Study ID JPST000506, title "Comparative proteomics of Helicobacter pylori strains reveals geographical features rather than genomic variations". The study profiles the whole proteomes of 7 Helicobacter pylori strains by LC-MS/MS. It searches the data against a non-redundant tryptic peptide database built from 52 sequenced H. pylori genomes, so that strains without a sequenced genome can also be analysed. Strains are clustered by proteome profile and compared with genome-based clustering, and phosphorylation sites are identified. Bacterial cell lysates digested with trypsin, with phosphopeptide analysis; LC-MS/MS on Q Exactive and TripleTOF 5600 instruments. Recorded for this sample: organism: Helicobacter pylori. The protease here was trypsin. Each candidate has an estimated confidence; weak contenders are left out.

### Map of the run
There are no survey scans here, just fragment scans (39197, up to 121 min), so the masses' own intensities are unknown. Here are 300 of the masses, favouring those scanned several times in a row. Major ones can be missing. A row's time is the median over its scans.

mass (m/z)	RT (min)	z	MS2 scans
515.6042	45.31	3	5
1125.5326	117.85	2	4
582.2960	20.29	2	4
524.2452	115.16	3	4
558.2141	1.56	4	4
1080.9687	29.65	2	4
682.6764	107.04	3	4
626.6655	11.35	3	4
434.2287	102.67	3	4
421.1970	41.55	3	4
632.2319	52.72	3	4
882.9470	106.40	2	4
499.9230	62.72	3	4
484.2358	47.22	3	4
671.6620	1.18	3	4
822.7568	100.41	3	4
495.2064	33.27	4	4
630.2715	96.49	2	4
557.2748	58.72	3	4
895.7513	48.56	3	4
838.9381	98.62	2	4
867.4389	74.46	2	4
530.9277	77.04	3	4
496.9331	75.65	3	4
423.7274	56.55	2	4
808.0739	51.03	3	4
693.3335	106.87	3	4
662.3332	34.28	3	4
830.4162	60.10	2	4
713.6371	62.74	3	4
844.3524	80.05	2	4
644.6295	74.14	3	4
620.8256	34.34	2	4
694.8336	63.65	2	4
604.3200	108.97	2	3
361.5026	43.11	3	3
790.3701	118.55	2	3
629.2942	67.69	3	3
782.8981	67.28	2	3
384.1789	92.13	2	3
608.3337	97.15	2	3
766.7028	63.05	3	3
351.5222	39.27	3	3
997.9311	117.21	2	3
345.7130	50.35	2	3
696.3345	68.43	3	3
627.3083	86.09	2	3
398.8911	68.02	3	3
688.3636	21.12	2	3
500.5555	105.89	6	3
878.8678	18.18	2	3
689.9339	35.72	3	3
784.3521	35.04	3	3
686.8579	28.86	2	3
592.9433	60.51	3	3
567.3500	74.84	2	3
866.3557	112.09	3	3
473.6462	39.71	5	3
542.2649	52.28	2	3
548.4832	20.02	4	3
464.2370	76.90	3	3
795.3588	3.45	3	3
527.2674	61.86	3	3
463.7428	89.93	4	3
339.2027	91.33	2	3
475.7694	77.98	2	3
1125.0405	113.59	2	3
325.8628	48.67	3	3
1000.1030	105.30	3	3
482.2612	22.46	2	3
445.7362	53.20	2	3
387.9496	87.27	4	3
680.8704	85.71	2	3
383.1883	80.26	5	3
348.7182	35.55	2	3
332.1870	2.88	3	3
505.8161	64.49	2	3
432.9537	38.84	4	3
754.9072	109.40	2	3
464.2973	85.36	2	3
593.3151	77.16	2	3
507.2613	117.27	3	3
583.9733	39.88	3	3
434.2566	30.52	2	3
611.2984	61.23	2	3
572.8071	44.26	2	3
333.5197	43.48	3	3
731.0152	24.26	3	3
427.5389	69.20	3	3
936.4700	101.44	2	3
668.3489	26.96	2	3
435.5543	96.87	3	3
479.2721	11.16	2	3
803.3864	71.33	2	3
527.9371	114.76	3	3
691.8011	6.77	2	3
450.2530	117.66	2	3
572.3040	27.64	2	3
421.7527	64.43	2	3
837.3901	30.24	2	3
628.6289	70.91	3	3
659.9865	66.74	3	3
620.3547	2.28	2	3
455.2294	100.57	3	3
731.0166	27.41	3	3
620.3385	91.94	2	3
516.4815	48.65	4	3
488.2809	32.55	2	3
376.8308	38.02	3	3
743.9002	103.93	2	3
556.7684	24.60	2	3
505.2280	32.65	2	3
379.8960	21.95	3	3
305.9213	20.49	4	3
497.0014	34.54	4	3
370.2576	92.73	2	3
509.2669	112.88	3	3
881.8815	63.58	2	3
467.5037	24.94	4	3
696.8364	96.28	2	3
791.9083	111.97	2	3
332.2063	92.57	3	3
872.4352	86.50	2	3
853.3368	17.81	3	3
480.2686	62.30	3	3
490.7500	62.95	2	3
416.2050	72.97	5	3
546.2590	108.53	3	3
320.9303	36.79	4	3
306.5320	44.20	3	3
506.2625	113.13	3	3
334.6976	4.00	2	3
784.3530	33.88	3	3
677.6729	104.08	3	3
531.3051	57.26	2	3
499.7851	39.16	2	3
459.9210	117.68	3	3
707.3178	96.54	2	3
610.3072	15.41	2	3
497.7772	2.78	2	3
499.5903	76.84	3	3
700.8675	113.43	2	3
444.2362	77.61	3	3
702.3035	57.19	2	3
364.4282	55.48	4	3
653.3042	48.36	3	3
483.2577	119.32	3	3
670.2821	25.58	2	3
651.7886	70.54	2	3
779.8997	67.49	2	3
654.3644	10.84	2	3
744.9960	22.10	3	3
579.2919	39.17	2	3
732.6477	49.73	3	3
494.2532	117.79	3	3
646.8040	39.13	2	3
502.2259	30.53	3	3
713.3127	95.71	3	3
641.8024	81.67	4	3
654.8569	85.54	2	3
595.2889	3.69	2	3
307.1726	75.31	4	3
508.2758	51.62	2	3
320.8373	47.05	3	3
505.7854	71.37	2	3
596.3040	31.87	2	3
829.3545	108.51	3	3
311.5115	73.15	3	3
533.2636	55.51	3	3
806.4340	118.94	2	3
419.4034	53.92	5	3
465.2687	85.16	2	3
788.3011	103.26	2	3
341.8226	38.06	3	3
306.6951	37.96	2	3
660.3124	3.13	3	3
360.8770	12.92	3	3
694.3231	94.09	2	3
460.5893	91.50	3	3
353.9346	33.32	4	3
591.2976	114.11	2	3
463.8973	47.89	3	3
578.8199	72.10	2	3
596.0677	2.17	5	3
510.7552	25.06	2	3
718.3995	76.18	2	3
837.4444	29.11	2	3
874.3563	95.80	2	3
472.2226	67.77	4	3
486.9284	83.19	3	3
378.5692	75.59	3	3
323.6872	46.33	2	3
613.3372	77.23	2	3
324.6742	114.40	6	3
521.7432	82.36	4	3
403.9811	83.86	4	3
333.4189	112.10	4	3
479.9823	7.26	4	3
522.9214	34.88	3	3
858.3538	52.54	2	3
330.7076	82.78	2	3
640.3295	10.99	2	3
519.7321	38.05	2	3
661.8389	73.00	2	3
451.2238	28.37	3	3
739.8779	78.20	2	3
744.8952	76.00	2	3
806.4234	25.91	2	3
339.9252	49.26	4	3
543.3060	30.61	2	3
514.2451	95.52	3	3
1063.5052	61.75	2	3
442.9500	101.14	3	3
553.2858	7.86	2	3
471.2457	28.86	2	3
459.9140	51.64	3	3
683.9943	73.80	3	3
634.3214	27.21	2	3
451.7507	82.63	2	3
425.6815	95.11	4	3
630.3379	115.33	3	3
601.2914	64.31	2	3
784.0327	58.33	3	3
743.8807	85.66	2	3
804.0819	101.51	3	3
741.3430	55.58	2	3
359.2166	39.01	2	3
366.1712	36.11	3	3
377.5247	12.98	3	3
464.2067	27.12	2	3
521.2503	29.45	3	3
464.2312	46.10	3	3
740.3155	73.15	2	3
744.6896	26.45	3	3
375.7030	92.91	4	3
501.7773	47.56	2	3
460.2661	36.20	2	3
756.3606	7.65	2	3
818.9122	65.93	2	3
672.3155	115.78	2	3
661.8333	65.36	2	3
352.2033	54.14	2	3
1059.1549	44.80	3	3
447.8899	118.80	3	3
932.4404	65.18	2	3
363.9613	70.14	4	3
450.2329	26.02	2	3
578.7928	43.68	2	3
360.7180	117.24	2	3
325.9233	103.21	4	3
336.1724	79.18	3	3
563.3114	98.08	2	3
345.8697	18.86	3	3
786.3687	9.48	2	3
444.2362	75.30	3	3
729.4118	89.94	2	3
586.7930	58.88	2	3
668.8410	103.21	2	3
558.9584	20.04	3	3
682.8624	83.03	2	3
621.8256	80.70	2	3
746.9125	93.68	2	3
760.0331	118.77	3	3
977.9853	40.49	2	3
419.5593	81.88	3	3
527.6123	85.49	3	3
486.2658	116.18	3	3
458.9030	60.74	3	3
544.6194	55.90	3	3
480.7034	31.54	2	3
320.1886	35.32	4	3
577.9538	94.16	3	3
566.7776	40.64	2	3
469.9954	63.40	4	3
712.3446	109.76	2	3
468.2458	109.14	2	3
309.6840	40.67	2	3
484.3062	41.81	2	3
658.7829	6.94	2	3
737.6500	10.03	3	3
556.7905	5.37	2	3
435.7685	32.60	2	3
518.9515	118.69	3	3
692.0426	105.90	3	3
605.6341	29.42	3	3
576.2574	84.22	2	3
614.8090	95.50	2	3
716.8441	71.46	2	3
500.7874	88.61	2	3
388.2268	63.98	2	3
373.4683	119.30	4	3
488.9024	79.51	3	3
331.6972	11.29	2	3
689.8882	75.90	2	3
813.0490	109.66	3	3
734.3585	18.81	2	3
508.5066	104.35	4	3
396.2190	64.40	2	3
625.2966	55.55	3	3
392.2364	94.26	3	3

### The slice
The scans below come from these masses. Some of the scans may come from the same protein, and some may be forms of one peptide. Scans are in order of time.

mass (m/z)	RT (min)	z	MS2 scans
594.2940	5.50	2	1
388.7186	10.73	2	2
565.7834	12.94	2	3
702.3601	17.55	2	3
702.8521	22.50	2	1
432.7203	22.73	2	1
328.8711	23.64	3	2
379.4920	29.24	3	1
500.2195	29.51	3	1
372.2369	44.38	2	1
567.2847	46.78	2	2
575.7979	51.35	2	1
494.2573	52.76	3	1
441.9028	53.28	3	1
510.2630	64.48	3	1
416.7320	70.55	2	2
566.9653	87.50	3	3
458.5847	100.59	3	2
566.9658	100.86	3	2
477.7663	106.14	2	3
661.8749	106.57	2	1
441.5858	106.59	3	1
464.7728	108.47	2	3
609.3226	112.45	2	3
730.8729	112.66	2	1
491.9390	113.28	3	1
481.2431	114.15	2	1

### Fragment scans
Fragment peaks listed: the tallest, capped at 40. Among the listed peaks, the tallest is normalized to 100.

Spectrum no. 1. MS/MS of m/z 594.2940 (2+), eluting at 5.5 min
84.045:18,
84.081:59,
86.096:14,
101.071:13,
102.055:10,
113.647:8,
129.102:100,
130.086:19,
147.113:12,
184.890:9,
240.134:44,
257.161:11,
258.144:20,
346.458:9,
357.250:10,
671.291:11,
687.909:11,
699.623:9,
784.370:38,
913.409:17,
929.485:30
Match: TGH[+57.0215]FGNLEQK
Estimated probability: 30%
Close rivals: [+57.0215]-TGHFGNLEQK 5%; none of these 65%
Peaks accounted for under the best match: 129.102 (y1-H2O) | 84.081 (immonium K-NH3) | 784.370 (b7) | 258.144 (y2-NH3) | 130.086 (y1-NH3) | 84.045 (immonium E-H2O) | 913.409 (b8) | 86.096 (immonium L/I) | 101.071 (immonium Q) | 147.113 (y1) | 671.291 (b6) | 257.161 (y2-H2O) | 102.055 (immonium E)

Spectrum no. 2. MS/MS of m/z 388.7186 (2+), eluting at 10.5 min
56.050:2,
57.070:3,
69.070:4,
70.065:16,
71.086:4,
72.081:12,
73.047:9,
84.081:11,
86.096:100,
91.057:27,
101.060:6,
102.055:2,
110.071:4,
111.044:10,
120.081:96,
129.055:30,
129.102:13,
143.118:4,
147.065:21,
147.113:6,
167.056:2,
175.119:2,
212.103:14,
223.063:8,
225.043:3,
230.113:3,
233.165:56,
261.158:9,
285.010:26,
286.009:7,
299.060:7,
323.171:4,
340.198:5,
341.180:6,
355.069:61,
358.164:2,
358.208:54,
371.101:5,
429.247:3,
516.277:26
Match: FISAPNK
Estimated probability: 99%
Peaks accounted for: 86.096 (immonium L/I) | 120.081 (immonium F) | 233.165 (a2) | 358.208 (y3) | 516.277 (b5) | 70.065 (immonium P) | 212.103 (int PN) | 129.102 (y1-H2O) | 84.081 (immonium K-NH3) | 261.158 (b2) | 341.180 (y3-NH3) | 147.113 (y1) | 340.198 (y3-H2O) | 429.247 (y4)

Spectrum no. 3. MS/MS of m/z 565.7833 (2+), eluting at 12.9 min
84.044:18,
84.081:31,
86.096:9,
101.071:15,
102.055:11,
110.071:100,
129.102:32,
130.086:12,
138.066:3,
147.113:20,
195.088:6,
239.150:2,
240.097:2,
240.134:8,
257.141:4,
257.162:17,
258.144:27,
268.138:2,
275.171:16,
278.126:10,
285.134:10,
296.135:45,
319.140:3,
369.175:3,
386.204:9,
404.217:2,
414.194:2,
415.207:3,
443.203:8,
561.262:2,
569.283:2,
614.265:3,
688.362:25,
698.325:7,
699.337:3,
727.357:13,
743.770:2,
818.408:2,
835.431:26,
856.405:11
Match: TGHFGNLEQK
Estimated probability: 99%
Peaks accounted for: 110.071 (immonium H) | 296.135 (b3) | 129.102 (y1-H2O) | 84.081 (immonium K-NH3) | 258.144 (y2-NH3) | 835.431 (y7) | 688.362 (y6) | 147.113 (y1) | 84.044 (immonium E-H2O) | 257.162 (y2-H2O) | 275.171 (y2) | 101.071 (immonium Q) | 727.357 (b7) | 130.086 (y1-NH3) | 102.055 (immonium E) | 856.405 (b8) | 278.126 (b3-H2O) | 285.134 (int HF) | 86.096 (immonium L/I) | 386.204 (y3-H2O) | 443.203 (b4) | 195.088 (int GH) | 257.141 (int HF-CO) | 415.207 (a4) | 614.265 (b6) | 319.140 (int FGN) | 818.408 (y7-NH3) | 404.217 (y3) | 268.138 (a3)

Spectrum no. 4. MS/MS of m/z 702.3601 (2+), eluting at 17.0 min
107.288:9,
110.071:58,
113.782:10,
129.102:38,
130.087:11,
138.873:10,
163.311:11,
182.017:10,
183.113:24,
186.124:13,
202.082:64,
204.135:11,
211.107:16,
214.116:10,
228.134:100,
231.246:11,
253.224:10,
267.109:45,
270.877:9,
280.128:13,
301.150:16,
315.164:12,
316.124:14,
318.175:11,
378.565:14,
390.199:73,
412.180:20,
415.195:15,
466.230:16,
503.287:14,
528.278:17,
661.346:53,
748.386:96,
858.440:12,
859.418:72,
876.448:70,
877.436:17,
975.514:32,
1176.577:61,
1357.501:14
Match: INSNVQSGTINEK
Estimated probability: 99%
Peaks accounted for: 228.134 (b2) | 748.386 (y7) | 390.199 (y3) | 859.418 (y8-NH3) | 876.448 (y8) | 202.082 (int NS) | 1176.577 (y11) | 661.346 (y6) | 129.102 (y1-H2O) | 975.514 (y9) | 412.180 (b4-NH3) | 528.278 (b5) | 301.150 (int SNV) | 211.107 (b2-NH3) | 415.195 (int NSNV) | 503.287 (y4) | 316.124 (int NSN) | 186.124 (int NV-CO) | 858.440 (y8-H2O) | 315.164 (b3) | 130.087 (y1-NH3) | 214.116 (int NV)

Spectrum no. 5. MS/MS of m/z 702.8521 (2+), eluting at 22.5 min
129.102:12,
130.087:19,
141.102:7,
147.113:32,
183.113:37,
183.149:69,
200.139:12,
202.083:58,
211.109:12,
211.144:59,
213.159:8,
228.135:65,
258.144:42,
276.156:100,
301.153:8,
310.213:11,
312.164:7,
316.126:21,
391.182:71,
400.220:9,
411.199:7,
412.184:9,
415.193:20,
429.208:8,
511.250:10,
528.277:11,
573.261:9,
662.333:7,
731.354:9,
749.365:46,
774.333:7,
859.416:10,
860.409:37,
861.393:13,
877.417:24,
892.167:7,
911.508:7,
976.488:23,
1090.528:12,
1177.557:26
Against scan 4, this peptide measures about 0.98 Da heavier. The peaks in common include that scan's b2 and b5. Shifted by that mass: scan 4's y3 to 391.182, y6 to 662.333, y7 to 749.365, y8 to 877.417, y9 to 976.488.
Match: INSNVQSGTIN[+0.9840]EK
Estimated probability: 99%
Peaks accounted for: 276.156 (y2) | 391.182 (y3) | 228.135 (b2) | 202.083 (int NS) | 749.365 (y7) | 258.144 (y2-H2O) | 860.409 (y8-NH3) | 147.113 (y1) | 1177.557 (y11) | 877.417 (y8) | 976.488 (y9) | 316.126 (int NSN) | 415.193 (int NSNV) | 130.087 (y1-NH3) | 1090.528 (y10) | 129.102 (y1-H2O) | 211.109 (b2-NH3) | 200.139 (a2) | 528.277 (b5) | 511.250 (b5-NH3) | 859.416 (y8-H2O) | 731.354 (y7-H2O) | 412.184 (b4-NH3) | 429.208 (b4) | 411.199 (b4-H2O) | 662.333 (y6)

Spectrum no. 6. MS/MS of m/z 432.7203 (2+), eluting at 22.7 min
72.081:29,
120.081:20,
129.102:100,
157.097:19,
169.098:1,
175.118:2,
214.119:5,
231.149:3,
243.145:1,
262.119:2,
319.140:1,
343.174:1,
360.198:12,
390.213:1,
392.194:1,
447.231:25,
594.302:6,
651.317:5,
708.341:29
Match: GVGGFSGAGR
Estimated probability: 99%
Peaks accounted for: 129.102 (a2) | 72.081 (immonium V) | 708.341 (y8) | 447.231 (y5) | 120.081 (immonium F) | 157.097 (b2) | 360.198 (y4) | 594.302 (y6) | 651.317 (y7) | 214.119 (b3) | 262.119 (int GGF) | 175.118 (y1) | 343.174 (y4-NH3)

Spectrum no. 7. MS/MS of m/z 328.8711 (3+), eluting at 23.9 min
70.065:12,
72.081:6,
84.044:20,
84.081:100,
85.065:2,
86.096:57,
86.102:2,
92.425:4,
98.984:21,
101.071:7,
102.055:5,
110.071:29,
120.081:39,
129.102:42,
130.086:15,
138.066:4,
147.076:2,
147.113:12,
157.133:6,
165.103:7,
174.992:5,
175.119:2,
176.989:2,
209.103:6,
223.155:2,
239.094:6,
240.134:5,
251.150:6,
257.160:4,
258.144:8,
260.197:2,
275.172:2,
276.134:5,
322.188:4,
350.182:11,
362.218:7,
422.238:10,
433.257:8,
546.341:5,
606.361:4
Match: KLHALFQK
Estimated probability: 99%
Peaks accounted for: 84.081 (immonium K-NH3) | 86.096 (immonium L/I) | 129.102 (y1-H2O) | 120.081 (immonium F) | 110.071 (immonium H) | 84.044 (immonium Q-NH3) | 130.086 (y1-NH3) | 147.113 (y1) | 422.238 (y3) | 258.144 (y2-NH3) | 433.257 (b4-NH3) | 101.071 (immonium Q) | 362.218 (b3-NH3) | 546.341 (b5-NH3) | 606.361 (y5) | 257.160 (y2-H2O) | 322.188 (int LHA) | 275.172 (y2)

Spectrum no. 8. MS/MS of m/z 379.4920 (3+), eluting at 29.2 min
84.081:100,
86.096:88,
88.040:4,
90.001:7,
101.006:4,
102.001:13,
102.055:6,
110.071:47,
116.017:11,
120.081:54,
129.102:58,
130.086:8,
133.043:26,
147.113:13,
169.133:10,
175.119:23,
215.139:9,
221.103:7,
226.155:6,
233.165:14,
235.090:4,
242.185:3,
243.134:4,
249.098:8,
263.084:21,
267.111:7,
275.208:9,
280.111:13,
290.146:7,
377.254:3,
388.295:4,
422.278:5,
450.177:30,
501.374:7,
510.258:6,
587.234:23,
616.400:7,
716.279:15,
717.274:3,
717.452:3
Match: C[+57.0215]FLEHC[+57.0215]DR
Estimated probability: 99%
Peaks accounted for: 86.096 (immonium L/I) | 120.081 (immonium F) | 110.071 (immonium H) | 450.177 (y3) | 133.043 (a1) | 587.234 (y4) | 175.119 (y1) | 716.279 (y5) | 280.111 (a2) | 215.139 (int LE-CO) | 249.098 (int EH-H2O) | 290.146 (y2) | 267.111 (int EH) | 102.055 (immonium E) | 88.040 (immonium D) | 243.134 (int LE)

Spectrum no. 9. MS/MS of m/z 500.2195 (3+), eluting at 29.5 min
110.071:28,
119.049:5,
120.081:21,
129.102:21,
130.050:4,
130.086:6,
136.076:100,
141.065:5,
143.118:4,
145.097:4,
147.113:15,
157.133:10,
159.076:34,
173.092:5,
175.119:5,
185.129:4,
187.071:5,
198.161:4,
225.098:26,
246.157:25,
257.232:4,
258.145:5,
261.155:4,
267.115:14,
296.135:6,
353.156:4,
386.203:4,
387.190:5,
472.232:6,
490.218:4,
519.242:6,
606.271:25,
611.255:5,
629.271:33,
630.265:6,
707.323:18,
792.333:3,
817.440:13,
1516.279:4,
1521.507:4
Match: SHAGFEYTSDQEK
Estimated probability: 99%
Peaks accounted for: 136.076 (immonium Y) | 629.271 (b6) | 110.071 (immonium H) | 225.098 (b2) | 606.271 (y5) | 120.081 (immonium F) | 129.102 (y1-H2O) | 707.323 (y6) | 147.113 (y1) | 130.086 (y1-NH3) | 519.242 (y4) | 296.135 (b3) | 258.145 (y2-H2O) | 611.255 (b6-H2O) | 387.190 (y3-NH3) | 386.203 (y3-H2O) | 353.156 (b4) | 792.333 (b7)

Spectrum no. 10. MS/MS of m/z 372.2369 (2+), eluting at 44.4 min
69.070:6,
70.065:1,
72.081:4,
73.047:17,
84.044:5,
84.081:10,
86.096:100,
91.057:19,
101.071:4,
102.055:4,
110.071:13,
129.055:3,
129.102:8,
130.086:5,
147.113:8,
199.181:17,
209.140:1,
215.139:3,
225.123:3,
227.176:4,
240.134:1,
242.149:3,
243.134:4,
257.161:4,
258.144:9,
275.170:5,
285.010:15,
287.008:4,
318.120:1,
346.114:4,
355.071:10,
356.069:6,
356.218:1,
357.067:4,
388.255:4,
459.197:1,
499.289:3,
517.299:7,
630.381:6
Match: LLEIAGK
Estimated probability: 99%
Peaks accounted for: 86.096 (immonium L/I) | 199.181 (a2) | 84.081 (immonium K-NH3) | 258.144 (y3-NH3) | 129.102 (y1-H2O) | 147.113 (y1) | 517.299 (y5) | 630.381 (y6) | 130.086 (y1-NH3) | 84.044 (immonium E-H2O) | 275.170 (y3) | 227.176 (b2) | 102.055 (immonium E) | 243.134 (int LE) | 257.161 (y3-H2O) | 388.255 (y4) | 499.289 (y5-H2O) | 215.139 (int LE-CO) | 225.123 (int LE-H2O) | 242.149 (int IAG) | 356.218 (b3)

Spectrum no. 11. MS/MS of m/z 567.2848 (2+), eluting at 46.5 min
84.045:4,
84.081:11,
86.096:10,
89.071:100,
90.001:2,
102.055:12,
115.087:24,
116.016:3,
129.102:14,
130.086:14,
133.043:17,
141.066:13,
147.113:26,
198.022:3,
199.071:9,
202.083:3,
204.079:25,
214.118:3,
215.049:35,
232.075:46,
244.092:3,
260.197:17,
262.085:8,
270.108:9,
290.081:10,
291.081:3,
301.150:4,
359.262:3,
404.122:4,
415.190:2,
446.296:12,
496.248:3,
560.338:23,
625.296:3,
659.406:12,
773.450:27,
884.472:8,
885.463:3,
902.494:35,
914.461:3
Match: AC[+57.0215]ENVNSVIK
Estimated probability: 99%
Peaks accounted for: 232.075 (b2) | 902.494 (y8) | 773.450 (y7) | 147.113 (y1) | 204.079 (a2) | 560.338 (y5) | 133.043 (immonium C(cam)) | 260.197 (y2) | 129.102 (y1-H2O) | 130.086 (y1-NH3) | 659.406 (y6) | 446.296 (y4) | 102.055 (immonium E) | 84.081 (immonium K-NH3) | 290.081 (int C[+57.0215]E) | 86.096 (immonium L/I) | 884.472 (y8-H2O) | 262.085 (int C[+57.0215]E-CO) | 404.122 (int C[+57.0215]EN) | 84.045 (immonium E-H2O) | 301.150 (int VNS) | 885.463 (y8-NH3) | 359.262 (y3) | 214.118 (int NV) | 244.092 (int EN) | 202.083 (int NS) | 415.190 (int NVNS)

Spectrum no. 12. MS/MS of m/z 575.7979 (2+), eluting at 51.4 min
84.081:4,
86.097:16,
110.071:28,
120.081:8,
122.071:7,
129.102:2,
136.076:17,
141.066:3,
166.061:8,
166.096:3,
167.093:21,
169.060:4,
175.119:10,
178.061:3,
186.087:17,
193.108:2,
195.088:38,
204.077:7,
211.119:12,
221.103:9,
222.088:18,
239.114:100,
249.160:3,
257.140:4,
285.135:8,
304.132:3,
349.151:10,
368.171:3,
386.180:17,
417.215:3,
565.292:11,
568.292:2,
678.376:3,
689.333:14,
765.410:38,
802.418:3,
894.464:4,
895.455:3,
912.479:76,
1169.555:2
Match: THFSLSTTTR
Estimated probability: 99%
Peaks accounted for: 239.114 (b2) | 912.479 (y8) | 765.410 (y7) | 110.071 (immonium H) | 386.180 (b3) | 86.097 (immonium L/I) | 211.119 (a2) | 565.292 (y5) | 175.119 (y1) | 221.103 (b2-H2O) | 120.081 (immonium F) | 285.135 (int HF) | 257.140 (int HF-CO) | 894.464 (y8-H2O) | 678.376 (y6) | 368.171 (b3-H2O) | 895.455 (y8-NH3) | 568.292 (b5-H2O)

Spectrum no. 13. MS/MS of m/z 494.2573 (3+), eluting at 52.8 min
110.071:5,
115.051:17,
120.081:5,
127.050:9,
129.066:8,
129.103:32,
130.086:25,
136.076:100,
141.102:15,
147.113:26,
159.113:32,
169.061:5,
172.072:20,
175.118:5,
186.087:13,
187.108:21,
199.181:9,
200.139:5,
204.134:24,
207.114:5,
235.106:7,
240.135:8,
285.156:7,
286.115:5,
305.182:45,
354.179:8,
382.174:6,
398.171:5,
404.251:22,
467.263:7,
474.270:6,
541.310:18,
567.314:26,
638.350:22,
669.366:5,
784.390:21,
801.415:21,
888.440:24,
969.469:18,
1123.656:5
Match: GGGNLLGQDQSGHIK
Estimated probability: 99%
Peaks accounted for: 129.103 (y1-H2O) | 147.113 (y1) | 130.086 (y1-NH3) | 784.390 (y7) | 172.072 (b3) | 969.469 (y9) | 541.310 (y5) | 115.051 (b2) | 285.156 (int GNL) | 382.174 (b5-NH3) | 669.366 (y6) | 286.115 (b4) | 110.071 (immonium H)

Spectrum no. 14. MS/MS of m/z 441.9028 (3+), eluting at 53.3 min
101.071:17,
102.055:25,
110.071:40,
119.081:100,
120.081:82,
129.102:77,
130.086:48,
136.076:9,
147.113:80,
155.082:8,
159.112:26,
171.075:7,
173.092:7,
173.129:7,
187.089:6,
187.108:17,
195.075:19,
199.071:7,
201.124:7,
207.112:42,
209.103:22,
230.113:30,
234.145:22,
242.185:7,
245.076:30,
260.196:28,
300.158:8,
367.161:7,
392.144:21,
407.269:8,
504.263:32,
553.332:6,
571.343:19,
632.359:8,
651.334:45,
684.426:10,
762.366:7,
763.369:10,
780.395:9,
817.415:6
Match: not identified

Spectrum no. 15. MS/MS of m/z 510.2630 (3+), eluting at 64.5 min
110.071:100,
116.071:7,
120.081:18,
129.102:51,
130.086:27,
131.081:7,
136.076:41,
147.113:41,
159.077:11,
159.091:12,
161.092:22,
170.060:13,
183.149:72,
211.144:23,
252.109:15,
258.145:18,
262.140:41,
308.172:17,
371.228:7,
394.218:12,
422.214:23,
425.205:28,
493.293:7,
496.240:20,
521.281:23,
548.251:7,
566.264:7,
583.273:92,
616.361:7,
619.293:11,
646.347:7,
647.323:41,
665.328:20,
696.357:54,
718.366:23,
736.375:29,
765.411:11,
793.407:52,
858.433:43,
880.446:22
Match: VAHNVGSAPLSAYDK
Estimated probability: 99%
Peaks accounted for: 110.071 (immonium H) | 583.273 (y5) | 183.149 (int PL-CO) | 696.357 (y6) | 793.407 (y7) | 129.102 (y1-H2O) | 136.076 (immonium Y) | 147.113 (y1) | 262.140 (y2) | 647.323 (b7-H2O) | 736.375 (b8) | 425.205 (y3) | 130.086 (y1-NH3) | 718.366 (b8-H2O) | 422.214 (b4) | 521.281 (b5) | 211.144 (int PL) | 496.240 (y4) | 308.172 (b3) | 252.109 (int HN) | 394.218 (a4) | 159.077 (int SA) | 131.081 (int SA-CO)

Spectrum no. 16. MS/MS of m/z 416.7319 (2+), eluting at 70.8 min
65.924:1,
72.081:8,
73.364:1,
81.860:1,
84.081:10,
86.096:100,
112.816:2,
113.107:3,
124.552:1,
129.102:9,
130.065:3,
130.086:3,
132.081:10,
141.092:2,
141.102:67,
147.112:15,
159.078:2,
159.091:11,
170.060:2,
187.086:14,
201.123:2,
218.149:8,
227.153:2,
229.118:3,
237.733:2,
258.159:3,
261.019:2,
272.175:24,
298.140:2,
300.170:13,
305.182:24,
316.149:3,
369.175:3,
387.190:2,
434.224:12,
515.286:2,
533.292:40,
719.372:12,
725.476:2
Match: LWVESAK
Estimated probability: 99%
Peaks accounted for: 86.096 (immonium L/I) | 533.292 (y5) | 305.182 (y3) | 272.175 (a2) | 147.112 (y1) | 300.170 (b2) | 719.372 (y6) | 434.224 (y4) | 159.091 (immonium W) | 84.081 (immonium K-NH3) | 129.102 (y1-H2O) | 72.081 (immonium V) | 218.149 (y2) | 229.118 (int VE) | 130.086 (y1-NH3) | 316.149 (int VES) | 298.140 (int VES-H2O) | 515.286 (y5-H2O) | 201.123 (y2-NH3)

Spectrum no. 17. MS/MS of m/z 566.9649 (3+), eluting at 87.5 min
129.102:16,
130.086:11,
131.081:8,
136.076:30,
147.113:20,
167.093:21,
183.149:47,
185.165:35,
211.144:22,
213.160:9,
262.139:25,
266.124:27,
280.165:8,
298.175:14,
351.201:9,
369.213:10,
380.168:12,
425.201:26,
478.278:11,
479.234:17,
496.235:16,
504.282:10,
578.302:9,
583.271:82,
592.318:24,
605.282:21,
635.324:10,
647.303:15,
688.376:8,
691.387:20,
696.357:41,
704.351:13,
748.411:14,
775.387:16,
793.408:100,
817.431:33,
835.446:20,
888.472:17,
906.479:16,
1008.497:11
Relative to scan 15, this peptide measures about 170.11 Da heavier. Recurring here: scan 15's y1, y2, y3, y4, y5, y6 and y7. Shifted by that mass: scan 15's b3 to 478.278 (b4 here), b4 to 592.318 (b5 here), b5 to 691.387 (b6 here), b8 to 906.479 (b9 here).
Match: IVAH[+57.0215]NVGSAPLSAYDK
Estimated probability: 60%
Close rivals: [+57.0215]-IVAHNVGSAPLSAYDK 10%; none of these 30%
Peaks accounted for under the best match: 793.408 (y7) | 583.271 (y5) | 183.149 (int PL-CO) | 696.357 (y6) | 185.165 (a2) | 817.431 (b8-H2O) | 136.076 (immonium Y) | 266.124 (int AH[+57.0215]) | 425.201 (y3) | 262.139 (y2) | 592.318 (b5) | 211.144 (int PL) | 691.387 (b6) | 835.446 (b8) | 147.113 (y1) | 888.472 (b9-H2O) | 479.234 (int VAH[+57.0215]N) | 496.235 (y4) | 129.102 (y1-H2O) | 906.479 (b9) | 647.303 (int PLSAYD) | 748.411 (b7) | 298.175 (int PLS) | 380.168 (int AH[+57.0215]N) | 478.278 (b4) | 130.086 (y1-NH3) | 1008.497 (y10) | 369.213 (int SAPL) | 213.160 (b2) | 280.165 (int PLS-H2O)

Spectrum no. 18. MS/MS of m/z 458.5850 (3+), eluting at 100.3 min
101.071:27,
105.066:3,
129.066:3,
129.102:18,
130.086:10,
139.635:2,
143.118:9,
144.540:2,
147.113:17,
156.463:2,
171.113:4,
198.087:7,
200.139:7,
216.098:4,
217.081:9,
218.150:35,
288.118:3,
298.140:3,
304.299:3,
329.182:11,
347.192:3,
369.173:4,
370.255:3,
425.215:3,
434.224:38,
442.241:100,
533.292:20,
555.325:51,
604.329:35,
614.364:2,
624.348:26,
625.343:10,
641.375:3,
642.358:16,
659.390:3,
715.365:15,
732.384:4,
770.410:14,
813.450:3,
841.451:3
Match: RIGDLSQAVSEAK
Estimated probability: 99%
Peaks accounted for: 442.241 (b4) | 555.325 (b5) | 434.224 (y4) | 604.329 (y6) | 218.150 (y2) | 101.071 (immonium Q) | 624.348 (b6-H2O) | 533.292 (y5) | 129.102 (y1-H2O) | 147.113 (y1) | 642.358 (b6) | 715.365 (y7-NH3) | 770.410 (b7) | 329.182 (y3-H2O) | 130.086 (y1-NH3) | 217.081 (int SE) | 143.118 (int IG-CO) | 200.139 (y2-H2O) | 198.087 (int SQ-H2O) | 171.113 (int IG) | 732.384 (y7) | 216.098 (int SQ) | 841.451 (b8) | 288.118 (int SEA) | 347.192 (y3) | 425.215 (b4-NH3) | 614.364 (a6)

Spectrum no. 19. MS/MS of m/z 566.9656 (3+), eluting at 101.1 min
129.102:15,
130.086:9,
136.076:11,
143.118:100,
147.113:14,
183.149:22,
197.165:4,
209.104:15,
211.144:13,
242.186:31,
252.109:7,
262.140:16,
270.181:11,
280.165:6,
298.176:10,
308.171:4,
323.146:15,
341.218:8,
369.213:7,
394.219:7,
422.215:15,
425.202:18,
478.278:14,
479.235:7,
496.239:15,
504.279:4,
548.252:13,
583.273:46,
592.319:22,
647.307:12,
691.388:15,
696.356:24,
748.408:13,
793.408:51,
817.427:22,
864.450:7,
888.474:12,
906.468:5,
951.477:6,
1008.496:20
Compared with scan 15, this peptide measures about 170.11 Da heavier. Recurring here: scan 15's y1, y2, y3, y4, y5, y6 and y7. Moved by the same mass: that scan's b3 to 478.278 (b4 here), b4 to 592.319 (b5 here), b5 to 691.388 (b6 here).
Match: [+57.0215]-IVAHNVGSAPLSAYDK
Estimated probability: 75%
Close rivals: none of these 25%
Peaks accounted for: 143.118 (a1) | 793.408 (y7) | 583.273 (y5) | 242.186 (a2) | 696.356 (y6) | 183.149 (int PL-CO) | 817.427 (b8-H2O) | 592.319 (b5) | 1008.496 (y10) | 425.202 (y3) | 262.140 (y2) | 129.102 (y1-H2O) | 209.104 (int AH) | 496.239 (y4) | 323.146 (int AHN) | 691.388 (b6) | 422.215 (int VAHN) | 478.278 (b4) | 147.113 (y1) | 748.408 (b7) | 211.144 (int PL) | 888.474 (b9-H2O) | 647.307 (int PLSAYD) | 270.181 (b2) | 136.076 (immonium Y) | 298.176 (int PLS) | 130.086 (y1-NH3) | 341.218 (b3) | 864.450 (y8) | 252.109 (int HN) | 369.213 (int SAPL) | 951.477 (y9) | 280.165 (int PLS-H2O) | 308.171 (int VAH)

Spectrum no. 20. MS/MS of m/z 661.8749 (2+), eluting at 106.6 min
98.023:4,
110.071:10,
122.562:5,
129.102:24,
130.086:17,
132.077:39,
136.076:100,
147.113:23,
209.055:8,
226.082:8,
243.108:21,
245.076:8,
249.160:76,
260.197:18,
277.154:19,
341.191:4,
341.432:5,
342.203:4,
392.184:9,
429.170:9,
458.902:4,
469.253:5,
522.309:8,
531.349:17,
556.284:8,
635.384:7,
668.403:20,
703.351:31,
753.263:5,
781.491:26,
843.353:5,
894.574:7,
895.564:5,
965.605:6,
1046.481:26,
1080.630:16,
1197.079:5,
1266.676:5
Match: NQDAIIHSAIIK
Estimated probability: 99%
Peaks accounted for: 781.491 (y7) | 129.102 (y1-H2O) | 147.113 (y1) | 243.108 (b2) | 668.403 (y6) | 260.197 (y2) | 531.349 (y5) | 130.086 (y1-NH3) | 1080.630 (y10) | 110.071 (immonium H) | 429.170 (b4) | 226.082 (b2-NH3) | 894.574 (y8) | 965.605 (y9)

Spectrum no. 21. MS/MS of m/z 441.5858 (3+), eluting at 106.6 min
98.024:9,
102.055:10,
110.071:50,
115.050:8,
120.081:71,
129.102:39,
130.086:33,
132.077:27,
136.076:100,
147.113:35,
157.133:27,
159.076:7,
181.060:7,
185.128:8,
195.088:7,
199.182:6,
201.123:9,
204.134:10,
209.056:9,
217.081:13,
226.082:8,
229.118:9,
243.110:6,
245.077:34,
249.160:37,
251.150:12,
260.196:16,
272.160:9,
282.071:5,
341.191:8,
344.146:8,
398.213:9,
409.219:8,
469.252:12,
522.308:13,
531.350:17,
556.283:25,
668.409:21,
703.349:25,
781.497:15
Same neutral mass as scan 20, at another charge and at about the same time. Recurring here: that scan's b2, y1, y2, y5, y6 and y7.
Match: NQDAIIHSAIIK
Estimated probability: 99%
Peaks accounted for: 110.071 (immonium H) | 129.102 (y1-H2O) | 147.113 (y1) | 130.086 (y1-NH3) | 668.409 (y6) | 531.350 (y5) | 260.196 (y2) | 781.497 (y7) | 272.160 (int SAI) | 409.219 (int IHSA) | 226.082 (b2-NH3) | 243.110 (b2)

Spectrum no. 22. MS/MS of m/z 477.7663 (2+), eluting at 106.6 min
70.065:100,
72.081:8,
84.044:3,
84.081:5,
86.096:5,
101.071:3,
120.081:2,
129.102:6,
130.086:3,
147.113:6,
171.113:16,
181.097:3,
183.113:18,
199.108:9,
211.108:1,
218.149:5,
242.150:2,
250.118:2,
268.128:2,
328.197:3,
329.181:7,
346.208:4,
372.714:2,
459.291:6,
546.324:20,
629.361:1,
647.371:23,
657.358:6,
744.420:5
Match: [-17.0265]-QVPTSLQAK
Estimated probability: 99%
Peaks accounted for: 70.065 (immonium P) | 647.371 (y6) | 546.324 (y5) | 183.113 (a2) | 171.113 (int PT-CO) | 199.108 (int PT) | 72.081 (immonium V) | 329.181 (y3-NH3) | 129.102 (y1-H2O) | 147.113 (y1) | 459.291 (y4) | 218.149 (y2) | 84.081 (immonium K-NH3) | 744.420 (y7) | 86.096 (immonium L/I) | 346.208 (y3) | 101.071 (immonium Q) | 328.197 (y3-H2O) | 130.086 (y1-NH3) | 84.044 (a1) | 181.097 (int PT-H2O) | 372.714 (y7++) | 242.150 (int LQ) | 629.361 (y6-H2O) | 211.108 (b2)

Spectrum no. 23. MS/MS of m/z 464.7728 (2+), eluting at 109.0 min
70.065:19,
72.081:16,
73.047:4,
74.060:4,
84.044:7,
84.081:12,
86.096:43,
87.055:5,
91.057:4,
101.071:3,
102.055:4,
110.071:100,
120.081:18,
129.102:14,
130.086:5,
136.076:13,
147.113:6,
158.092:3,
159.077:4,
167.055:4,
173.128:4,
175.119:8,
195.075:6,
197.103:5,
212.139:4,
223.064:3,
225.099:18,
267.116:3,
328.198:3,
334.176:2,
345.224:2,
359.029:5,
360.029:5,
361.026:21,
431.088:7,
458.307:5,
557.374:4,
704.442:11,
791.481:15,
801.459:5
Match: HSFVILGR
Estimated probability: 99%
Peaks accounted for: 110.071 (immonium H) | 86.096 (immonium L/I) | 120.081 (immonium F) | 225.099 (b2) | 72.081 (immonium V) | 791.481 (y7) | 704.442 (y6) | 175.119 (y1) | 197.103 (a2) | 458.307 (y4) | 557.374 (y5) | 158.092 (y1-NH3) | 328.198 (y3-NH3) | 345.224 (y3) | 334.176 (int SFV)

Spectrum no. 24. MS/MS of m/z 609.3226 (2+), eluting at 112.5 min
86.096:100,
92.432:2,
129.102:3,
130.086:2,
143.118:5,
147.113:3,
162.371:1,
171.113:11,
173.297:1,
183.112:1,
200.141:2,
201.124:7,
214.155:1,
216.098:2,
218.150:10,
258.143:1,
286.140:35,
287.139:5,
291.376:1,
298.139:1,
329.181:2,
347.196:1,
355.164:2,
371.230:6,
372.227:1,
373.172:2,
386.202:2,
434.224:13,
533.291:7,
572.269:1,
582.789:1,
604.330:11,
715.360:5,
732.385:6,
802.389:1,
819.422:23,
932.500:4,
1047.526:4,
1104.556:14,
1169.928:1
Against scan 18, the neutral mass is about 156.10 Da lighter. Recurring here: scan 18's y1, y2, y3, y4, y5, y6 and y7. Moved by the same mass: scan 18's b4 to 286.140 (b3 here).
Match: IGDLSQAVSEAK
Estimated probability: 99%
Peaks accounted for: 86.096 (immonium L/I) | 286.140 (b3) | 819.422 (y8) | 1104.556 (y11) | 434.224 (y4) | 171.113 (b2) | 604.330 (y6) | 218.150 (y2) | 533.291 (y5) | 201.124 (y2-NH3) | 732.385 (y7) | 143.118 (a2) | 715.360 (y7-NH3) | 932.500 (y9) | 1047.526 (y10) | 129.102 (y1-H2O) | 147.113 (y1) | 216.098 (int SQ) | 373.172 (int GDLS) | 386.202 (int SQAV) | 130.086 (y1-NH3) | 329.181 (y3-H2O) | 200.141 (y2-H2O) | 802.389 (y8-NH3) | 347.196 (y3) | 258.143 (a3)

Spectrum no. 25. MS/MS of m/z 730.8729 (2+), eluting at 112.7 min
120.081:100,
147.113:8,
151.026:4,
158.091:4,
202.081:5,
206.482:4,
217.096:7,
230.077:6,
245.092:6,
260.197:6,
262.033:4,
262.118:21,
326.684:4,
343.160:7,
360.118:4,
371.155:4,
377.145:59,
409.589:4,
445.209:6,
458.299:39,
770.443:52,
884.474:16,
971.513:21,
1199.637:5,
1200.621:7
Match: FNDLSNPTNPTLK
Estimated probability: 99%
Peaks accounted for: 120.081 (immonium F) | 377.145 (b3) | 770.443 (y7) | 458.299 (y4) | 262.118 (b2) | 971.513 (y9) | 884.474 (y8) | 147.113 (y1) | 343.160 (int NDL) | 260.197 (y2) | 230.077 (int ND) | 245.092 (b2-NH3) | 202.081 (int SN) | 1199.637 (y11) | 360.118 (b3-NH3)

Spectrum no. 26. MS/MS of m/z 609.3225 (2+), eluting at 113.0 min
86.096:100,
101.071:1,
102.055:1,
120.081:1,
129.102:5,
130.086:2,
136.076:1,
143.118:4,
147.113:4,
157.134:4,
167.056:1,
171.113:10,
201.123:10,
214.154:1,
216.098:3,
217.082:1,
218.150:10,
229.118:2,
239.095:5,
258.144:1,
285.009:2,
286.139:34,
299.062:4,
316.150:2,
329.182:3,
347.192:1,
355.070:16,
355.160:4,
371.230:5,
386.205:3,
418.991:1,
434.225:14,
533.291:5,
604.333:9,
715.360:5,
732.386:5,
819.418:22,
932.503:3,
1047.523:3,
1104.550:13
Same precursor as scan 24. Recurring here: scan 24's y4, y5, y6, y7, y8, y9, y10 and y11.
Match: IGDLSQAVSEAK
Estimated probability: 99%
Peaks accounted for: 86.096 (immonium L/I) | 286.139 (b3) | 819.418 (y8) | 434.225 (y4) | 1104.550 (y11) | 218.150 (y2) | 171.113 (b2) | 201.123 (y2-NH3) | 604.333 (y6) | 129.102 (y1-H2O) | 533.291 (y5) | 715.360 (y7-NH3) | 732.386 (y7) | 147.113 (y1) | 143.118 (a2) | 932.503 (y9) | 1047.523 (y10) | 329.182 (y3-H2O) | 216.098 (int SQ) | 386.205 (int SQAV) | 229.118 (int DL) | 316.150 (int DLS) | 130.086 (y1-NH3) | 102.055 (immonium E) | 258.144 (a3) | 101.071 (immonium Q) | 217.082 (int SE) | 347.192 (y3)

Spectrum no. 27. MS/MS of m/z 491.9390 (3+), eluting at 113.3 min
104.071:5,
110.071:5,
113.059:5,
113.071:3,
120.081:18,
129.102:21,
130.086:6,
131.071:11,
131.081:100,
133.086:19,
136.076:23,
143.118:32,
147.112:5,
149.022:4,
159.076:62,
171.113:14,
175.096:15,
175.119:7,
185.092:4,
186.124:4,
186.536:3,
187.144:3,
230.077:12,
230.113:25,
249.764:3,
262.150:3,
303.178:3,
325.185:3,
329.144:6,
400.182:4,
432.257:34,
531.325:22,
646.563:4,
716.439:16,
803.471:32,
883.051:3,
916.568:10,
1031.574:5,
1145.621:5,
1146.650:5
Match: SAAVNDLSK[+57.0215]VGLSR
Estimated probability: 90%
Peaks accounted for: 131.081 (a2) | 159.076 (b2) | 432.257 (y4) | 803.471 (y7) | 143.118 (int AV-CO) | 230.113 (b3) | 531.325 (y5) | 716.439 (y6) | 171.113 (int AV) | 230.077 (int ND) | 916.568 (y8) | 175.119 (y1) | 329.144 (int VND) | 1145.621 (y10) | 1031.574 (y9) | 400.182 (int AVND) | 262.150 (y2)

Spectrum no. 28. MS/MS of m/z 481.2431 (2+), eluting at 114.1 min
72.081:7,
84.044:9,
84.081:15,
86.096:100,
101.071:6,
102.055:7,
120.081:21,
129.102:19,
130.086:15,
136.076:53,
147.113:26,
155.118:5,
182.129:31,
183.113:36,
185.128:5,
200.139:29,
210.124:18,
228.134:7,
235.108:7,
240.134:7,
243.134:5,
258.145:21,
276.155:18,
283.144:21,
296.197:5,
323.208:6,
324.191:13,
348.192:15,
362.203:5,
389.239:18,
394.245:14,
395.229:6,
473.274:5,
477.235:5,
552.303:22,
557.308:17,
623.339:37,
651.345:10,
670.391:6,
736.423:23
Match: YFAAFSQK
Estimated probability: 90%
Peaks accounted for: 136.076 (immonium Y) | 147.113 (y1) | 258.145 (y2-NH3) | 120.081 (immonium F) | 283.144 (a2) | 129.102 (y1-H2O) | 130.086 (y1-NH3) | 84.081 (immonium K-NH3) | 651.345 (y6) | 84.044 (immonium Q-NH3) | 101.071 (immonium Q) | 362.203 (y3)

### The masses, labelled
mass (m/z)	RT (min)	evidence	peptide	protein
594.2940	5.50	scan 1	TGH[+57.0215]FGNLEQK (only a guess)	cagA, if the peptide is right
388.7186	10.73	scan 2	FISAPNK	fumC
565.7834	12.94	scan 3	TGHFGNLEQK	cagA
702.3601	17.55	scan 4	INSNVQSGTINEK	cagA
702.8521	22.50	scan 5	INSNVQSGTIN[+0.9840]EK	cagA
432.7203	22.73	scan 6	GVGGFSGAGR	cagA
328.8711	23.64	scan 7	KLHALFQK	glyS
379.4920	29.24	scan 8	C[+57.0215]FLEHC[+57.0215]DR	murC
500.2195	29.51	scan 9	SHAGFEYTSDQEK	mfd
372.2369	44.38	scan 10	LLEIAGK	mfd
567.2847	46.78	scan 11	AC[+57.0215]ENVNSVIK	eno
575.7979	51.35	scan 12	THFSLSTTTR	gmk
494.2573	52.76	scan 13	GGGNLLGQDQSGHIK	mfd
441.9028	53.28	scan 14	not assigned	-
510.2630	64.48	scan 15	VAHNVGSAPLSAYDK	cagA
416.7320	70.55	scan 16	LWVESAK	cagA
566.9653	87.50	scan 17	IVAH[+57.0215]NVGSAPLSAYDK (uncertain)	cagA, if the peptide is right
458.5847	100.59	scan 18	RIGDLSQAVSEAK	cagA
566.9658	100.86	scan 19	[+57.0215]-IVAHNVGSAPLSAYDK (uncertain)	cagA, if the peptide is right
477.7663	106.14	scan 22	[-17.0265]-QVPTSLQAK	cagA
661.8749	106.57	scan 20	NQDAIIHSAIIK	a variant or close relative of murC
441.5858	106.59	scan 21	NQDAIIHSAIIK	a variant or close relative of murC
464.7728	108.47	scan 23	HSFVILGR	aspA
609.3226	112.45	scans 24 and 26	IGDLSQAVSEAK	cagA
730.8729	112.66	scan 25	FNDLSNPTNPTLK	DNA translocase FtsK (A0A7K1NYN7)
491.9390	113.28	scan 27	SAAVNDLSK[+57.0215]VGLSR	cagA
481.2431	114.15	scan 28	YFAAFSQK	a variant or close relative of glyS

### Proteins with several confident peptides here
- Scans 3, 4, 5, 6, 15, 16, 18, 22, 24, 26 and 27: 9 peptides of Cag pathogenicity island protein (cagA, Q9RF16). These scans cover residues 939-948, 974-987, 994-1016, 1031-1046, 1058-1070 and 1091-1105 of its 1173 residues. Scans 1, 17 and 19 may belong here too.
- Scans 7 and 28: 2 peptides of Glycine--tRNA ligase beta subunit (glyS, A0AB37UYZ7) or of its close relatives.
- Scans 8, 20 and 21: 2 peptides of UDP-N-acetylmuramate--L-alanine ligase (murC, Q9ZLL2) or of its close relatives.
- Scans 9, 10 and 13: 3 peptides of Transcription-repair-coupling factor (mfd, A0A4Y4X1W8). These scans cover residues 445-451, 479-491 and 834-848 of its 999 residues.